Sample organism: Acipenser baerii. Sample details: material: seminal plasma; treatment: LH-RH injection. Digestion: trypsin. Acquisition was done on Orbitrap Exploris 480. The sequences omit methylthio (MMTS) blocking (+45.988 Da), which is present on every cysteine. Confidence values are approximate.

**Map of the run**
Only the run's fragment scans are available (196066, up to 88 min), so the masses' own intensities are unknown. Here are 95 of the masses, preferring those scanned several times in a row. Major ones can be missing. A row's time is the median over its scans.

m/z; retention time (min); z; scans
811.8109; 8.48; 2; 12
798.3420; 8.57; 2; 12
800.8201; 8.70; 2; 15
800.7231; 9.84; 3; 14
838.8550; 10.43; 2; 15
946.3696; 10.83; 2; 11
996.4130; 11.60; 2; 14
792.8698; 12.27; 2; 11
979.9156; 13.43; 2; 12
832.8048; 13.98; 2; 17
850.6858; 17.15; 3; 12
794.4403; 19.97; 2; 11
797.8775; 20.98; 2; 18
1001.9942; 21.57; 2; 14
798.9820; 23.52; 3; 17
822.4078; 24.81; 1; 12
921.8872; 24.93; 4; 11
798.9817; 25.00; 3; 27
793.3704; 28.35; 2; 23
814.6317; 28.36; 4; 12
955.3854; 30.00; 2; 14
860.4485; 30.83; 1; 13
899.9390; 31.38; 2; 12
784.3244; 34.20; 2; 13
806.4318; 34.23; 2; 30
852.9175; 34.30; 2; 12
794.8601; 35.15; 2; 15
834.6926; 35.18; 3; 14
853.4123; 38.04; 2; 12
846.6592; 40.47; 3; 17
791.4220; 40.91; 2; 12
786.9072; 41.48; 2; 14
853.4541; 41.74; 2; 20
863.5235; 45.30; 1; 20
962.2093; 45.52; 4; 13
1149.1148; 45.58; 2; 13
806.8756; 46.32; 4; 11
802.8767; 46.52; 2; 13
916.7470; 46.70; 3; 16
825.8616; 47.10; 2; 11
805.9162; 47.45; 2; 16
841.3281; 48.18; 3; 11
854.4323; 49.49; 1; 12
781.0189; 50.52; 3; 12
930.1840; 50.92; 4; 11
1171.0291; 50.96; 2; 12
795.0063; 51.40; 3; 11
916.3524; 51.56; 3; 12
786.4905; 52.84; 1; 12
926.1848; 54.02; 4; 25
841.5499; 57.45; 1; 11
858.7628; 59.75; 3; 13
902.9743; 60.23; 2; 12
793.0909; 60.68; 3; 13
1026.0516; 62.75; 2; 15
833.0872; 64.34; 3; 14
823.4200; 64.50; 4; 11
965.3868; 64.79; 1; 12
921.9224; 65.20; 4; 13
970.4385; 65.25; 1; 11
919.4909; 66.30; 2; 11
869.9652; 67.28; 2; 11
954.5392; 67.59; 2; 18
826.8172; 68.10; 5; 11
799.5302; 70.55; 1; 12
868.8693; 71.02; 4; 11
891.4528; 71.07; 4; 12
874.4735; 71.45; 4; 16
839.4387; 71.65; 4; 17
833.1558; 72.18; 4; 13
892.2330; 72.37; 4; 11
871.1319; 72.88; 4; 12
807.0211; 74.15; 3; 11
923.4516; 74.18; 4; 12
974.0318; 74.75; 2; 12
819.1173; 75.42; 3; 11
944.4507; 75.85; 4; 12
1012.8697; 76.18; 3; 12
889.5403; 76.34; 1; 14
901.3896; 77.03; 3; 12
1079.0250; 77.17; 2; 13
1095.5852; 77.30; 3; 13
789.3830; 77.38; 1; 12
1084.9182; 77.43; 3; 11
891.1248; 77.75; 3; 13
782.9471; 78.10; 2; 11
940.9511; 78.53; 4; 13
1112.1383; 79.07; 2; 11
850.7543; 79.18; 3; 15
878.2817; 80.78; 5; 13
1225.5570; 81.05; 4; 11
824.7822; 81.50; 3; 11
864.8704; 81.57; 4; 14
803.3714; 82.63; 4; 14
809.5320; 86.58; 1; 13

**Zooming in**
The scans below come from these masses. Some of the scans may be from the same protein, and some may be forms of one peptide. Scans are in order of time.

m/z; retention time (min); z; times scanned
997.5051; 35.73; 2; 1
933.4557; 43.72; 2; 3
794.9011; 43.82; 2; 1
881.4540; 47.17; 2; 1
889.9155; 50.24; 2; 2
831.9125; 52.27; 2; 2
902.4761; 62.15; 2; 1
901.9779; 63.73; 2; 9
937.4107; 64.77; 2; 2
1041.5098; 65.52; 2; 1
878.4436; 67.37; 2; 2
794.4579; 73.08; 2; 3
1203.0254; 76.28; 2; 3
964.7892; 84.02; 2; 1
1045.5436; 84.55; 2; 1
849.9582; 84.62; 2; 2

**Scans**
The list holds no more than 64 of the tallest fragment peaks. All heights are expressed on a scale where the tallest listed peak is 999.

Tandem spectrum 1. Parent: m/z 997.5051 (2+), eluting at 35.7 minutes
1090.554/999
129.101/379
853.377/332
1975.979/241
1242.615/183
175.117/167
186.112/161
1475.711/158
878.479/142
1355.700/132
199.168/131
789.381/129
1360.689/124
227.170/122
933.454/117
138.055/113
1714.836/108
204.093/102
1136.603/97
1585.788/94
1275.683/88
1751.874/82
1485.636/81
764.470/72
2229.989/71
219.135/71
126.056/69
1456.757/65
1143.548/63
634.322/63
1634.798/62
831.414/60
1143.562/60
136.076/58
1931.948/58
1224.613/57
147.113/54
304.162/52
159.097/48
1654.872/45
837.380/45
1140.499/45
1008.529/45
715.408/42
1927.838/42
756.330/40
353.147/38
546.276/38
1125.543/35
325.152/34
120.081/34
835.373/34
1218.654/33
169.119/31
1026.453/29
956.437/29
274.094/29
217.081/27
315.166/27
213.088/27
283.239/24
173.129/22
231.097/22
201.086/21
Marked peaks: 175.117 is y1 +R | 764.470 is y6 | 1008.529 is y8 +ED | 1136.603 is y9 +Q | 1360.689 is y11 +SH | 1475.711 is y12 +D | 1751.874 is y14 +YI | 933.454 is y15^2 +N | 634.322 is b5 | 136.076 is immonium Y
Putative IDs:
#1 KNYIDSHQEDYVLTLR | confident

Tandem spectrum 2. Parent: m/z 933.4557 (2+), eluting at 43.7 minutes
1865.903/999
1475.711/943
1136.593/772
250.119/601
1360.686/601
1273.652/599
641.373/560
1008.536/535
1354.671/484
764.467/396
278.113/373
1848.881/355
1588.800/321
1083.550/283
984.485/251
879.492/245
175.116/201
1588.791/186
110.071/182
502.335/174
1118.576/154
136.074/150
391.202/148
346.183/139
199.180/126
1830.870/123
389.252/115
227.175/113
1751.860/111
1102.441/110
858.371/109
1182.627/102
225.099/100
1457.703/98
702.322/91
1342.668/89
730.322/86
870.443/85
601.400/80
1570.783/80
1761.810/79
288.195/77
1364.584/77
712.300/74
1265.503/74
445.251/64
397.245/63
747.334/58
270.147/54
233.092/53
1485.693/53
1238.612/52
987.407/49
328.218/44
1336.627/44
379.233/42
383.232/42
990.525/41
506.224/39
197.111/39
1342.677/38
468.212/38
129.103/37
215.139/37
Relative to scan 1, this peptide measures about 128.10 Da lighter. Recurring here: scan 1's y1, y6, y8, y9, y11, y12 and y14. Shifted by that mass: scan 1's b5 to 506.224 (b4 here).
Marked peaks: 175.116 is y1 +R | 389.252 is y3 +TL | 502.335 is y4 +L | 601.400 is y5 +V | 764.467 is y6 +Y | 879.492 is y7 +D | 1008.536 is y8 +E | 1136.593 is y9 +Q | 1273.652 is y10 +H | 1360.686 is y11 +S | 1475.711 is y12 +D | 1588.800 is y13 +I | 1751.860 is y14 +Y | 278.113 is b2 +NY | 391.202 is b3 +I | 506.224 is b4 +D | 730.322 is b6 +SH | 858.371 is b7 +Q | 987.407 is b8 +E | 1102.441 is b9 +D | 1265.503 is b10 +Y | 1364.584 is b11 +V | 990.525 is y8-18 | 1118.576 is y9-18 | 1342.677 is y11-18 | 1457.703 is y12-18 | 1570.783 is y13-18 | 712.300 is b6-18 | 250.119 is a2 | 702.322 is a6 | 1865.903 is parent | 215.139 is internal LT | 225.099 is internal SH | 110.071 is immonium H | 136.074 is immonium Y
Putative IDs:
#1 NYIDSHQEDYVLTLR | confident

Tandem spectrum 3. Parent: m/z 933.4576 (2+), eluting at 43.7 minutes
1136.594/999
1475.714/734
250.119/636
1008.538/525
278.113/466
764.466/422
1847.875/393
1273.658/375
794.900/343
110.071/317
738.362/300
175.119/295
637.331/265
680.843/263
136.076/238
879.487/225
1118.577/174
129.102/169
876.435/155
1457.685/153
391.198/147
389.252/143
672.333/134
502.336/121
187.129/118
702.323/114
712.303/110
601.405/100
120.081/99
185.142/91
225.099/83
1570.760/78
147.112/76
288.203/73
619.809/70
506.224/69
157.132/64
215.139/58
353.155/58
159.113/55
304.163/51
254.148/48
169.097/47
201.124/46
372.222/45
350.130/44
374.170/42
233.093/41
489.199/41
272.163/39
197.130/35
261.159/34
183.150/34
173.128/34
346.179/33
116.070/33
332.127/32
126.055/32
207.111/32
The same precursor as scan 2 and at about the same time. Shared peaks include that scan's y4, y5, y6, y7, y8, y9, y10 and y12.
Marked peaks: 175.119 is y1 +R | 288.203 is y2 +L | 389.252 is y3 +T | 502.336 is y4 +L | 601.405 is y5 +V | 764.466 is y6 +Y | 879.487 is y7 +D | 1008.538 is y8 +E | 1136.594 is y9 +Q | 1273.658 is y10 +H | 637.331 is y10^2 | 680.843 is y11^2 +S | 1475.714 is y12 +D | 738.362 is y12^2 | 794.900 is y13^2 +I | 876.435 is y14^2 +Y | 278.113 is b2 +NY | 391.198 is b3 +I | 506.224 is b4 +D | 372.222 is y3-17 | 1118.577 is y9-18 | 672.333 is y11-17^2 | 374.170 is b3-17 | 489.199 is b4-17 | 712.303 is b6-18 | 250.119 is a2 | 197.130 is internal LT-18 | 215.139 is internal LT | 225.099 is internal SH | 353.155 is internal SHQ | 110.071 is immonium H | 136.076 is immonium Y
Putative IDs:
#1 NYIDSHQEDYVLTLR | confident

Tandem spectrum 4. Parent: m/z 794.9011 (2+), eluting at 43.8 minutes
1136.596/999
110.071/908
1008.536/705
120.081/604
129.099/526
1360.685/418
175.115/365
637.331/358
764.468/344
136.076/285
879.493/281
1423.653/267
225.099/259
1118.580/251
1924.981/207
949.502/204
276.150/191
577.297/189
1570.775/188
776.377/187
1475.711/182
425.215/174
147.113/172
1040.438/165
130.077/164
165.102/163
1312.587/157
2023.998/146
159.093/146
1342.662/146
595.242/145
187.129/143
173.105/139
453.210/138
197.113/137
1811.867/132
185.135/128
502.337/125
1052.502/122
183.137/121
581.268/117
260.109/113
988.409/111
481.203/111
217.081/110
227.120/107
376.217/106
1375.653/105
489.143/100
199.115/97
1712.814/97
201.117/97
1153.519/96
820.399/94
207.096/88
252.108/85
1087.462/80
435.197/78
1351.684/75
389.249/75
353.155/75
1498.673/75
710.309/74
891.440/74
Relative to scan 2, this peptide measures about 277.11 Da lighter. Recurring here: that scan's y3, y4, y6, y7, y8, y9, y11 and y12. Moved by the same mass: that scan's b6 to 453.210 (b4 here), b7 to 581.268 (b5 here), b8 to 710.309 (b6 here), b10 to 988.409 (b8 here), b11 to 1087.462 (b9 here).
Marked peaks: 389.249 is y3 +TLR | 502.337 is y4 +L | 764.468 is y6 +YV | 879.493 is y7 +D | 1008.536 is y8 +E | 1136.596 is y9 +Q | 637.331 is y10^2 +H | 1360.685 is y11 +S | 1475.711 is y12 +D | 453.210 is b4 | 581.268 is b5 +Q | 710.309 is b6 +E | 988.409 is b8 +DY | 1087.462 is b9 +V | 1118.580 is y9-18 | 1342.662 is y11-18 | 435.197 is b4-18 | 425.215 is a4 | 225.099 is internal SH | 353.155 is internal SHQ | 110.071 is immonium H | 136.076 is immonium Y
Putative IDs:
#1 IDSHQEDYVLTLR | confident

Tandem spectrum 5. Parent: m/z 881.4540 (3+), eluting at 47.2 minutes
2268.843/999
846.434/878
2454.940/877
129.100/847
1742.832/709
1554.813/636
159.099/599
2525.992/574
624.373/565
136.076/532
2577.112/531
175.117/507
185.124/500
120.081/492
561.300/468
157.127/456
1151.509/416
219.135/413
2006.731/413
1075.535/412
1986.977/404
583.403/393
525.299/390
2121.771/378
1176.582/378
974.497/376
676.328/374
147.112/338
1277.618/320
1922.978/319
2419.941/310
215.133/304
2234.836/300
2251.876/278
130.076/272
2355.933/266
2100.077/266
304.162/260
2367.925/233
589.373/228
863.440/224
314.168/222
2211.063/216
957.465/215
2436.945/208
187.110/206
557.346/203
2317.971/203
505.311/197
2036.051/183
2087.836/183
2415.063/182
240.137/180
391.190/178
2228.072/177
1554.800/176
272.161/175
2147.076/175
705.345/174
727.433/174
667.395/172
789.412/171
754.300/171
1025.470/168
Marked peaks: 175.117 is y1 +R | 557.346 is y5 | 727.433 is y7 +GI | 1554.813 is y14 | 1986.977 is y18 | 2100.077 is y19 +L | 314.168 is b3 +ELA | 957.465 is b17^2 | 1922.978 is y18-64 | 2211.063 is y20-17
Putative IDs:
#1 ELAVQLGM(+15.99)LDPDEKDKDGIPLTAR via the M+2 peak | possible

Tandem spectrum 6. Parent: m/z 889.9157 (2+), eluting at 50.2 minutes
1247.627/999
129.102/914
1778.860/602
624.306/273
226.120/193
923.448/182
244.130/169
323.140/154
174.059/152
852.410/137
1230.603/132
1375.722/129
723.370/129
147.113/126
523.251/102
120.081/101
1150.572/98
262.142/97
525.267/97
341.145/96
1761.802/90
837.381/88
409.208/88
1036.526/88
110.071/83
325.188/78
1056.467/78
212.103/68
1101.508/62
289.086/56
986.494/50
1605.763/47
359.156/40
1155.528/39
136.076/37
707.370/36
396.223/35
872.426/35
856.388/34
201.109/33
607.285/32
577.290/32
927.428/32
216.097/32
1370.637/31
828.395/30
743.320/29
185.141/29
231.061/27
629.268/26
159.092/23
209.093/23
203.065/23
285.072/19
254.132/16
Marked peaks: 147.113 is y1 +K | 262.142 is y2 +N(+0.98) | 409.208 is y3 +F | 523.251 is y4 +N | 852.410 is y7 +SLE | 923.448 is y8 +A | 927.428 is b9 | 1370.637 is b13 | 129.102 is y1-18 | 244.130 is y2-18 | 624.306 is y11-18^2 | 120.081 is immonium F
Putative IDs:
#1 EGVMPEGRASLENFN(+0.98)K | likely

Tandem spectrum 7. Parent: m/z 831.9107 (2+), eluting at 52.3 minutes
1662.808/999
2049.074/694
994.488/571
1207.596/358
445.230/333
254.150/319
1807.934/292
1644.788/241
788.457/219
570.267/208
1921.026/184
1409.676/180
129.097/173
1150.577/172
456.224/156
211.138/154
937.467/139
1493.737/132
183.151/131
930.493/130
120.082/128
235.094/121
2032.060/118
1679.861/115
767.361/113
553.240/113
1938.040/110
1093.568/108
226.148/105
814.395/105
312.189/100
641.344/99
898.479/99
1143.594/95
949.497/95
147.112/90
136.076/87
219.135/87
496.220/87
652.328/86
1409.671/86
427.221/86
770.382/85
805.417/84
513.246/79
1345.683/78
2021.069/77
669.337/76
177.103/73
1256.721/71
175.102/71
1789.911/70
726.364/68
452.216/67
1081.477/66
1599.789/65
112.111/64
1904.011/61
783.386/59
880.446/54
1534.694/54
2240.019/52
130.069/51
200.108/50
Marked peaks: no ion series assigned
Putative IDs: unassigned

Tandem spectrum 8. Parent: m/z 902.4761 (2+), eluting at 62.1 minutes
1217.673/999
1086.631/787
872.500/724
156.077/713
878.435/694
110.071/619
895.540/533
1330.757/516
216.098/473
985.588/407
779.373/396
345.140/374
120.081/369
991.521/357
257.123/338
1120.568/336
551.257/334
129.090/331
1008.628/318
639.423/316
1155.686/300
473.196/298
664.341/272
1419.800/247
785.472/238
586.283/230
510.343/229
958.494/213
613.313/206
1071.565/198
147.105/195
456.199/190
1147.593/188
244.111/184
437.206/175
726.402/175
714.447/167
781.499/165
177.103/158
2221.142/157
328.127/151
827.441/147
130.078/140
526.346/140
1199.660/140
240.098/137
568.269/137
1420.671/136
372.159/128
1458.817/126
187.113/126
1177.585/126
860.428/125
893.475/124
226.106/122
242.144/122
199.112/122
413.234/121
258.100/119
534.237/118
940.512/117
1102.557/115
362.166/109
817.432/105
Marked peaks: 893.475 is parent-17^2 | 110.071 is immonium H | 120.081 is immonium F
Putative IDs:
#1 FSTEHRTELLTEALR via the M+1 peak | unlikely

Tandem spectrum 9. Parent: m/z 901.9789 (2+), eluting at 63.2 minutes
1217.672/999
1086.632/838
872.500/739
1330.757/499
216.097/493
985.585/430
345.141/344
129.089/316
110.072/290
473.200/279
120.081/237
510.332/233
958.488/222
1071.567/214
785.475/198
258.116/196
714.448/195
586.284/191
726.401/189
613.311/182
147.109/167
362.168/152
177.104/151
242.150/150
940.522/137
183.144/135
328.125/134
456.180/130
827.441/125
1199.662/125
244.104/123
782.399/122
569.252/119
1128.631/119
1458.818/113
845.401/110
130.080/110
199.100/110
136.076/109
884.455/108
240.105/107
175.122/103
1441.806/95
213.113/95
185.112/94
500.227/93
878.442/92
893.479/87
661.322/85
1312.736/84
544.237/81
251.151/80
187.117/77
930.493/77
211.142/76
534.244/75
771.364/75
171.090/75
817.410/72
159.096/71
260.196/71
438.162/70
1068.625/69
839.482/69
Marked peaks: no ion series assigned
Putative IDs: no reliable match

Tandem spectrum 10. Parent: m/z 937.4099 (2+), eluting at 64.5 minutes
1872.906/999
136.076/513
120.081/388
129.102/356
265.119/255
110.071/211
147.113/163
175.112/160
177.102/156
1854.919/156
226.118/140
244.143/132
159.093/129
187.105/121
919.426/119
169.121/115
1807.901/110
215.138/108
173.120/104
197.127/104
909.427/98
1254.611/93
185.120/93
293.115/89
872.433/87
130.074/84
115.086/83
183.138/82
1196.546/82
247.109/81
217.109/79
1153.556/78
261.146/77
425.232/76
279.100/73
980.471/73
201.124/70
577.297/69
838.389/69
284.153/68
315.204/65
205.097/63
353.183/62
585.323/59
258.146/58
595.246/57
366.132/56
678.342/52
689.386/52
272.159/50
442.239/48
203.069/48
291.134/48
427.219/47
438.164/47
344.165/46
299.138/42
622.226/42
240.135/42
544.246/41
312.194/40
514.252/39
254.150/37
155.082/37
Marked peaks: 147.113 is y1 +K | 315.204 is y3 +PA | 689.386 is y7 | 838.389 is y8 +C | 909.427 is y9 +A | 980.471 is y10 +A | 129.102 is y1-18 | 201.124 is y2-17 | 136.076 is immonium Y
Putative IDs:
#1 VMAENYDAAACLSSSPAK | probable

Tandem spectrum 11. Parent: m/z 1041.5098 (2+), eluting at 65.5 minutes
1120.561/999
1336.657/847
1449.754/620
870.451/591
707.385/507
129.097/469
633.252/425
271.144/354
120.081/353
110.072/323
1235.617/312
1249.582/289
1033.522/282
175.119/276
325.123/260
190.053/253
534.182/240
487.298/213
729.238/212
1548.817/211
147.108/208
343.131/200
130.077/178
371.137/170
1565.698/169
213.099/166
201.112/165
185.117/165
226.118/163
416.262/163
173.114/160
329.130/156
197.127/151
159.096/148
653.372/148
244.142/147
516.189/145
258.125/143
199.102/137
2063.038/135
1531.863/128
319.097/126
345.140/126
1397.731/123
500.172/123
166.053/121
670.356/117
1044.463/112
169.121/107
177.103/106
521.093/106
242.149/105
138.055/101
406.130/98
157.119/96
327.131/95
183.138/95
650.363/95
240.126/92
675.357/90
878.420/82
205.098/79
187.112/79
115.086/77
Marked peaks: 175.119 is y1 +R | 653.372 is y5 | 1235.617 is y10 | 1336.657 is y11 +T | 1449.754 is y12 +I | 1548.817 is y13 +V | 190.053 is b1 +(+42.01)-M(+15.99) | 319.097 is b2 +E | 406.130 is b3 +S | 534.182 is b4 +Q | 633.252 is b5 +V | 327.131 is internal ESQ-18 | 345.140 is internal ESQ
Putative IDs:
#1 (+42.01)-M(+15.99)ESQVITNPEEITTLYR | confident

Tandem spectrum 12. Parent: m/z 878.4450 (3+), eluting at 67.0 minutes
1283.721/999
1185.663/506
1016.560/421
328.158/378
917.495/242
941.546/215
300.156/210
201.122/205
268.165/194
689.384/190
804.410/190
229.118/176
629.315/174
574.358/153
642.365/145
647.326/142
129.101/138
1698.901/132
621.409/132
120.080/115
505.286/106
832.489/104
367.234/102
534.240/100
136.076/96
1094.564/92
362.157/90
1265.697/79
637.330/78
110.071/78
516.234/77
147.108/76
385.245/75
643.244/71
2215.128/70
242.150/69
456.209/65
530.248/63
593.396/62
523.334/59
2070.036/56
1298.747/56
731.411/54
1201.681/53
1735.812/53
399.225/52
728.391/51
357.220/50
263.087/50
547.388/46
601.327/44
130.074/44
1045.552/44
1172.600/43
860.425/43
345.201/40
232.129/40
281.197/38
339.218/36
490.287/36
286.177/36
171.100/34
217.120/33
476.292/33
Marked peaks: 731.411 is y6 | 941.546 is y8 +PI | 1185.663 is y10 +PF | 1298.747 is y11 +L | 1698.901 is y15 | 229.118 is b2 +DI | 399.225 is b4 +VA | 201.122 is a2 | 300.156 is internal IAD | 120.080 is immonium F | 136.076 is immonium Y
Putative IDs:
#1 DIVAYN(+0.98)GEAPDSTLPFPIIADEKR via the M+1 peak | likely
#2 DIVAYNGEAPDSTLPFPIIADEKR via the M+2 peak | unlikely

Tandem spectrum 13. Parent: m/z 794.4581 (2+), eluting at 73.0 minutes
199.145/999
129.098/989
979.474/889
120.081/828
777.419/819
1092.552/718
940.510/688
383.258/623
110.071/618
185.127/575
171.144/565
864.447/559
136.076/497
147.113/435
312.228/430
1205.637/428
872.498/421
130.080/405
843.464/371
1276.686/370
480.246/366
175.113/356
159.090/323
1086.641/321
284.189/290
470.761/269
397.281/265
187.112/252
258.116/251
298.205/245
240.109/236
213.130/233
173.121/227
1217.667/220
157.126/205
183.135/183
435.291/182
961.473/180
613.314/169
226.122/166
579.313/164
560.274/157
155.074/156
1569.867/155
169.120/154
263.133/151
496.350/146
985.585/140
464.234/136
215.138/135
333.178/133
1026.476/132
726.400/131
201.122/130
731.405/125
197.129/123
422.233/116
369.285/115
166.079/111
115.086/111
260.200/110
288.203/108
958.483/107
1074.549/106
Marked peaks: 147.113 is y1 +K | 333.178 is y3 +DA | 480.246 is y4 +F | 579.313 is y5 +V | 777.419 is y7 +PT | 864.447 is y8 +S | 979.474 is y9 +D | 1092.552 is y10 +L | 1205.637 is y11 +L | 1276.686 is y12 +A | 199.145 is b2 +VV | 312.228 is b3 +I | 383.258 is b4 +A | 496.350 is b5 +L | 201.122 is y2-17 | 961.473 is y9-18 | 1074.549 is y10-18 | 185.127 is internal IA | 397.281 is internal VIAL | 560.274 is internal PTVFD | 120.081 is immonium F
Putative IDs:
#1 VVIALLDSPTVFDAK | confident

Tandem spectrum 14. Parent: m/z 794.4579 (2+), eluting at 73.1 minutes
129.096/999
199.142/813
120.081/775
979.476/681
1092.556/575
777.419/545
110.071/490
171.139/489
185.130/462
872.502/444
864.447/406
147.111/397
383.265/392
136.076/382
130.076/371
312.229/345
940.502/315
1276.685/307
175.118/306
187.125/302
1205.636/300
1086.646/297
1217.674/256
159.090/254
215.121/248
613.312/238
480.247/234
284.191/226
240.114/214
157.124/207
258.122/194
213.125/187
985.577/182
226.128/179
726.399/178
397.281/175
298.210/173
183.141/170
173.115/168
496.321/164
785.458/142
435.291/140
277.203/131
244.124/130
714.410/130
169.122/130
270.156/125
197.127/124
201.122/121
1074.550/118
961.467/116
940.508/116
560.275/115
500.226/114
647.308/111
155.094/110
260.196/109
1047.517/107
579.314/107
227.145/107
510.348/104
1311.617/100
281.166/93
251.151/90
The same precursor as scan 13 and at about the same time. The peaks in common include that scan's y4, y5, y7, y8, y9, y10, y11 and y12.
Marked peaks: 147.111 is y1 +K | 480.247 is y4 +FDA | 579.314 is y5 +V | 777.419 is y7 +PT | 864.447 is y8 +S | 979.476 is y9 +D | 1092.556 is y10 +L | 1205.636 is y11 +L | 1276.685 is y12 +A | 199.142 is b2 +VV | 312.229 is b3 +I | 383.265 is b4 +A | 201.122 is y2-17 | 961.467 is y9-18 | 1074.550 is y10-18 | 785.458 is parent-18^2 | 298.210 is internal IAL | 397.281 is internal VIAL | 560.275 is internal PTVFD | 120.081 is immonium F
Putative IDs:
#1 VVIALLDSPTVFDAK | confident

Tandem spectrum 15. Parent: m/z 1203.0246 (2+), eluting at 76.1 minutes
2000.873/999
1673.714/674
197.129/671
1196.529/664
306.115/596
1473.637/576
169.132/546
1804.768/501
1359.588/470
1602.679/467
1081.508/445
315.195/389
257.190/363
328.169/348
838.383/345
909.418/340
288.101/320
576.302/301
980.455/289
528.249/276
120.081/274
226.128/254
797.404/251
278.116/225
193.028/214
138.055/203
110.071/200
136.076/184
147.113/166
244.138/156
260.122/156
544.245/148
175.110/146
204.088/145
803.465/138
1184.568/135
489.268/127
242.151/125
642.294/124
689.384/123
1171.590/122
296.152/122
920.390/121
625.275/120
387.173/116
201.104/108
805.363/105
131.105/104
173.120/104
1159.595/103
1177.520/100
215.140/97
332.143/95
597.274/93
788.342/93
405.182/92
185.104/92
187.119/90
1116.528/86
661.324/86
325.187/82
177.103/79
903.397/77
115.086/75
Relative to scan 10, the neutral mass is about 531.23 Da heavier. Recurring here: that scan's y1, y7, y8, y9 and y10.
Marked peaks: 147.113 is y1 +K | 489.268 is y5 | 576.302 is y6 +S | 689.384 is y7 +L | 838.383 is y8 +C | 909.418 is y9 +A | 980.455 is y10 +A | 136.076 is immonium Y
Putative IDs:
#1 CGLVPVM(+15.99)AENYDAAACLSSSPAK | probable

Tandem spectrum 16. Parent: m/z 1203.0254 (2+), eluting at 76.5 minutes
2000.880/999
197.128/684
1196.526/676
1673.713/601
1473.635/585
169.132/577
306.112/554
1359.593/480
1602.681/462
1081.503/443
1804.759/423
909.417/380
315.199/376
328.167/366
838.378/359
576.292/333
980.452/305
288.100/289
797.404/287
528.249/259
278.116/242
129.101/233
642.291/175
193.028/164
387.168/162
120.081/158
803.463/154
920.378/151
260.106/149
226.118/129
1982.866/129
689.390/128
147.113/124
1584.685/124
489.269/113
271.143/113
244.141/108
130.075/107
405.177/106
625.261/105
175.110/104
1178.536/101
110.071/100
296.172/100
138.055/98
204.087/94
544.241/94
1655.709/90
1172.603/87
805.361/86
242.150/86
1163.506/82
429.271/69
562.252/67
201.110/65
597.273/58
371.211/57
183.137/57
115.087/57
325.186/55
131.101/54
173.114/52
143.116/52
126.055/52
The same precursor as scan 15 and at about the same time. Shared peaks include scan 15's y1, y5, y6, y7, y8, y9 and y10.
Marked peaks: 147.113 is y1 +K | 315.199 is y3 +PA | 489.269 is y5 +SS | 576.292 is y6 +S | 689.390 is y7 +L | 838.378 is y8 +C | 909.417 is y9 +A | 980.452 is y10 +A | 129.101 is y1-18
Putative IDs:
#1 CGLVPVM(+15.99)AENYDAAACLSSSPAK | probable

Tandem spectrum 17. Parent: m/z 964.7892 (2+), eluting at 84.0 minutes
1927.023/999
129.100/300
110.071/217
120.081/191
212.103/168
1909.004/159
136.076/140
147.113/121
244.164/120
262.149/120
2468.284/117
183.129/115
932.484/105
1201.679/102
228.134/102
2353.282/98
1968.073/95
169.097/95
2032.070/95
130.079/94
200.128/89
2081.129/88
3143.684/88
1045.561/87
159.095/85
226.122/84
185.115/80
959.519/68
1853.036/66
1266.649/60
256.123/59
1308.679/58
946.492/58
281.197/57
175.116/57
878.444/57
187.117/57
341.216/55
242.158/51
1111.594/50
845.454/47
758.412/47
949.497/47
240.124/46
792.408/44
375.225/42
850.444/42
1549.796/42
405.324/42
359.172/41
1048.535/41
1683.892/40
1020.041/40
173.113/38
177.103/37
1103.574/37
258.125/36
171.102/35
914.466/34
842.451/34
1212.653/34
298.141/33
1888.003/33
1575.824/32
Marked peaks: no ion series assigned
Putative IDs: no reliable match

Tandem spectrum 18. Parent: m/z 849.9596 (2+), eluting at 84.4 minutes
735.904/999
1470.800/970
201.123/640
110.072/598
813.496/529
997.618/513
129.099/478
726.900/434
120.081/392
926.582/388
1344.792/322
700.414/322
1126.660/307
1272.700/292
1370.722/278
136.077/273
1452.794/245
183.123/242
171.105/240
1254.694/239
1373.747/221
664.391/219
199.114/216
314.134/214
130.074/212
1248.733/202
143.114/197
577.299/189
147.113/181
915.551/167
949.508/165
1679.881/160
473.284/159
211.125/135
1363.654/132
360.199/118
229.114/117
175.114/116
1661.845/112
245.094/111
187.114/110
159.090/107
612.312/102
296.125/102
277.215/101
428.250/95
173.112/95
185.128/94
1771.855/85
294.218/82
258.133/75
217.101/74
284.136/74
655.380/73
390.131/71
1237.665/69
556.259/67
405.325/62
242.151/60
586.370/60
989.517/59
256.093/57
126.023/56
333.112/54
Marked peaks: 360.199 is y3 +ANR | 473.284 is y4 +L | 586.370 is y5 +I | 700.414 is y6 +N | 813.496 is y7 +I | 926.582 is y8 +I | 997.618 is y9 +A | 1126.660 is y10 +E | 1370.722 is y12 +DE
Putative IDs:
#1 GLGTDEEAIINILANR | confident

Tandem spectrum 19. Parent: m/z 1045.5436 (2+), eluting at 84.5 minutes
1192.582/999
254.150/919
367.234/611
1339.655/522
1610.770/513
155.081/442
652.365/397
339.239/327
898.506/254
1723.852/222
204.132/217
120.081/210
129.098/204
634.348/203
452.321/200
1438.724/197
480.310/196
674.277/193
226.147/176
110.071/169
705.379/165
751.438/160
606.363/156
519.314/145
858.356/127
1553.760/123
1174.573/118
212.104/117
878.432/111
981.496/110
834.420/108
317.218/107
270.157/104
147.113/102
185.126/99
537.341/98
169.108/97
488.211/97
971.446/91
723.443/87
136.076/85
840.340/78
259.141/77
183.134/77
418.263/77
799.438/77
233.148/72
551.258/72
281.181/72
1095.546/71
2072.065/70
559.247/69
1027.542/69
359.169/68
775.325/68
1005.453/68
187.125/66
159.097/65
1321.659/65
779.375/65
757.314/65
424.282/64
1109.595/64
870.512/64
Marked peaks: 147.113 is y1 +K | 204.132 is y2 +G | 317.218 is y3 +I | 418.263 is y4 +T | 519.314 is y5 +T | 634.348 is y6 +D | 705.379 is y7 +A | 834.420 is y8 +E | 981.496 is y9 +F | 1095.546 is y10 +N | 1192.582 is y11 +P | 1339.655 is y12 +F | 1438.724 is y13 +V | 1553.760 is y14 +D | 1610.770 is y15 +G | 1723.852 is y16 +L | 155.081 is b2 +PG | 254.150 is b3 +V | 367.234 is b4 +L | 537.341 is b6 +LG | 652.365 is b7 +D | 751.438 is b8 +V | 898.506 is b9 +F | 1109.595 is b11 +PN | 1174.573 is y11-18 | 1321.659 is y12-18 | 339.239 is a4 | 723.443 is a8 | 870.512 is a9 | 212.104 is internal PN | 359.169 is internal FPN | 488.211 is internal PNFE | 559.247 is internal PNFEA | 674.277 is internal PNFEAD | 120.081 is immonium F
Putative IDs:
#1 PGVLLGDVFPNFEADTTIGK | confident

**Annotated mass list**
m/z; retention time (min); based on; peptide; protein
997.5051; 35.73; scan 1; KNYIDSHQEDYVLTLR; CNDP2
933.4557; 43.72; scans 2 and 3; NYIDSHQEDYVLTLR; CNDP2
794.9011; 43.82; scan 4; IDSHQEDYVLTLR; CNDP2
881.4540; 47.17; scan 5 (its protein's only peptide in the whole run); ELAVQLGM(+15.99)LDPDEKDKDGIPLTAR via the M+2 peak (only a guess); Peroxiredoxin-6 (A0A662YP60), if the peptide is right (rests on one peptide)
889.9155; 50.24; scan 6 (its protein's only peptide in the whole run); EGVMPEGRASLENFN(+0.98)K (uncertain); Neural cell adhesion molecule L1 (A0A444UIK9), if the peptide is right (rests on one peptide)
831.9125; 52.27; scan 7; unlabelled; -
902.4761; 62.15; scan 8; FSTEHRTELLTEALR via the M+1 peak (only a guess); -
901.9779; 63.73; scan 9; unlabelled; -
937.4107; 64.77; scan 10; VMAENYDAAACLSSSPAK; tf2
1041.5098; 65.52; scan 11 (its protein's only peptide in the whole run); (+42.01)-M(+15.99)ESQVITNPEEITTLYR; Apeh (rests on one peptide)
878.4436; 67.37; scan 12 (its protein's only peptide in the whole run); DIVAYN(+0.98)GEAPDSTLPFPIIADEKR via the M+1 peak (uncertain); Peroxiredoxin-6 (A0A662YP60) (rests on one peptide)
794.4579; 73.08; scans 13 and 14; VVIALLDSPTVFDAK; ANXA13
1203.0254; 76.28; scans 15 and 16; CGLVPVM(+15.99)AENYDAAACLSSSPAK; tf2
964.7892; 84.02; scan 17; unlabelled; -
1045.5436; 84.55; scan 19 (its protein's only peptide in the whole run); PGVLLGDVFPNFEADTTIGK; Peroxiredoxin-6 (A0A662YP60) (rests on one peptide)
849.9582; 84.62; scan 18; GLGTDEEAIINILANR; ANXA13

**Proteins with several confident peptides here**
- Scans 1, 2, 3 and 4: 3 peptides of Cytosolic non-specific dipeptidase (CNDP2, A0AAD8GFU1, Acipenser oxyrinchus). These scans cover residues 26-41 of its 493 residues.
- Scans 10, 15 and 16: 2 peptides of Serotransferrin-2 (tf2, A0AAD8DEM1, Acipenser oxyrinchus). These scans cover residues 412-434 of its 701 residues.
- Scans 12 and 19: 2 peptides of Peroxiredoxin-6 (EOD39_13395, A0A662YP60, Acipenser ruthenus). These scans cover residues 8-27 and 90-113 of its 229 residues. Scan 5 may belong here too.
- Scans 13, 14 and 18: 2 peptides of Annexin (ANXA13, A0AAD8CVQ0, Acipenser oxyrinchus). These scans cover residues 29-44 and 79-93 of its 316 residues.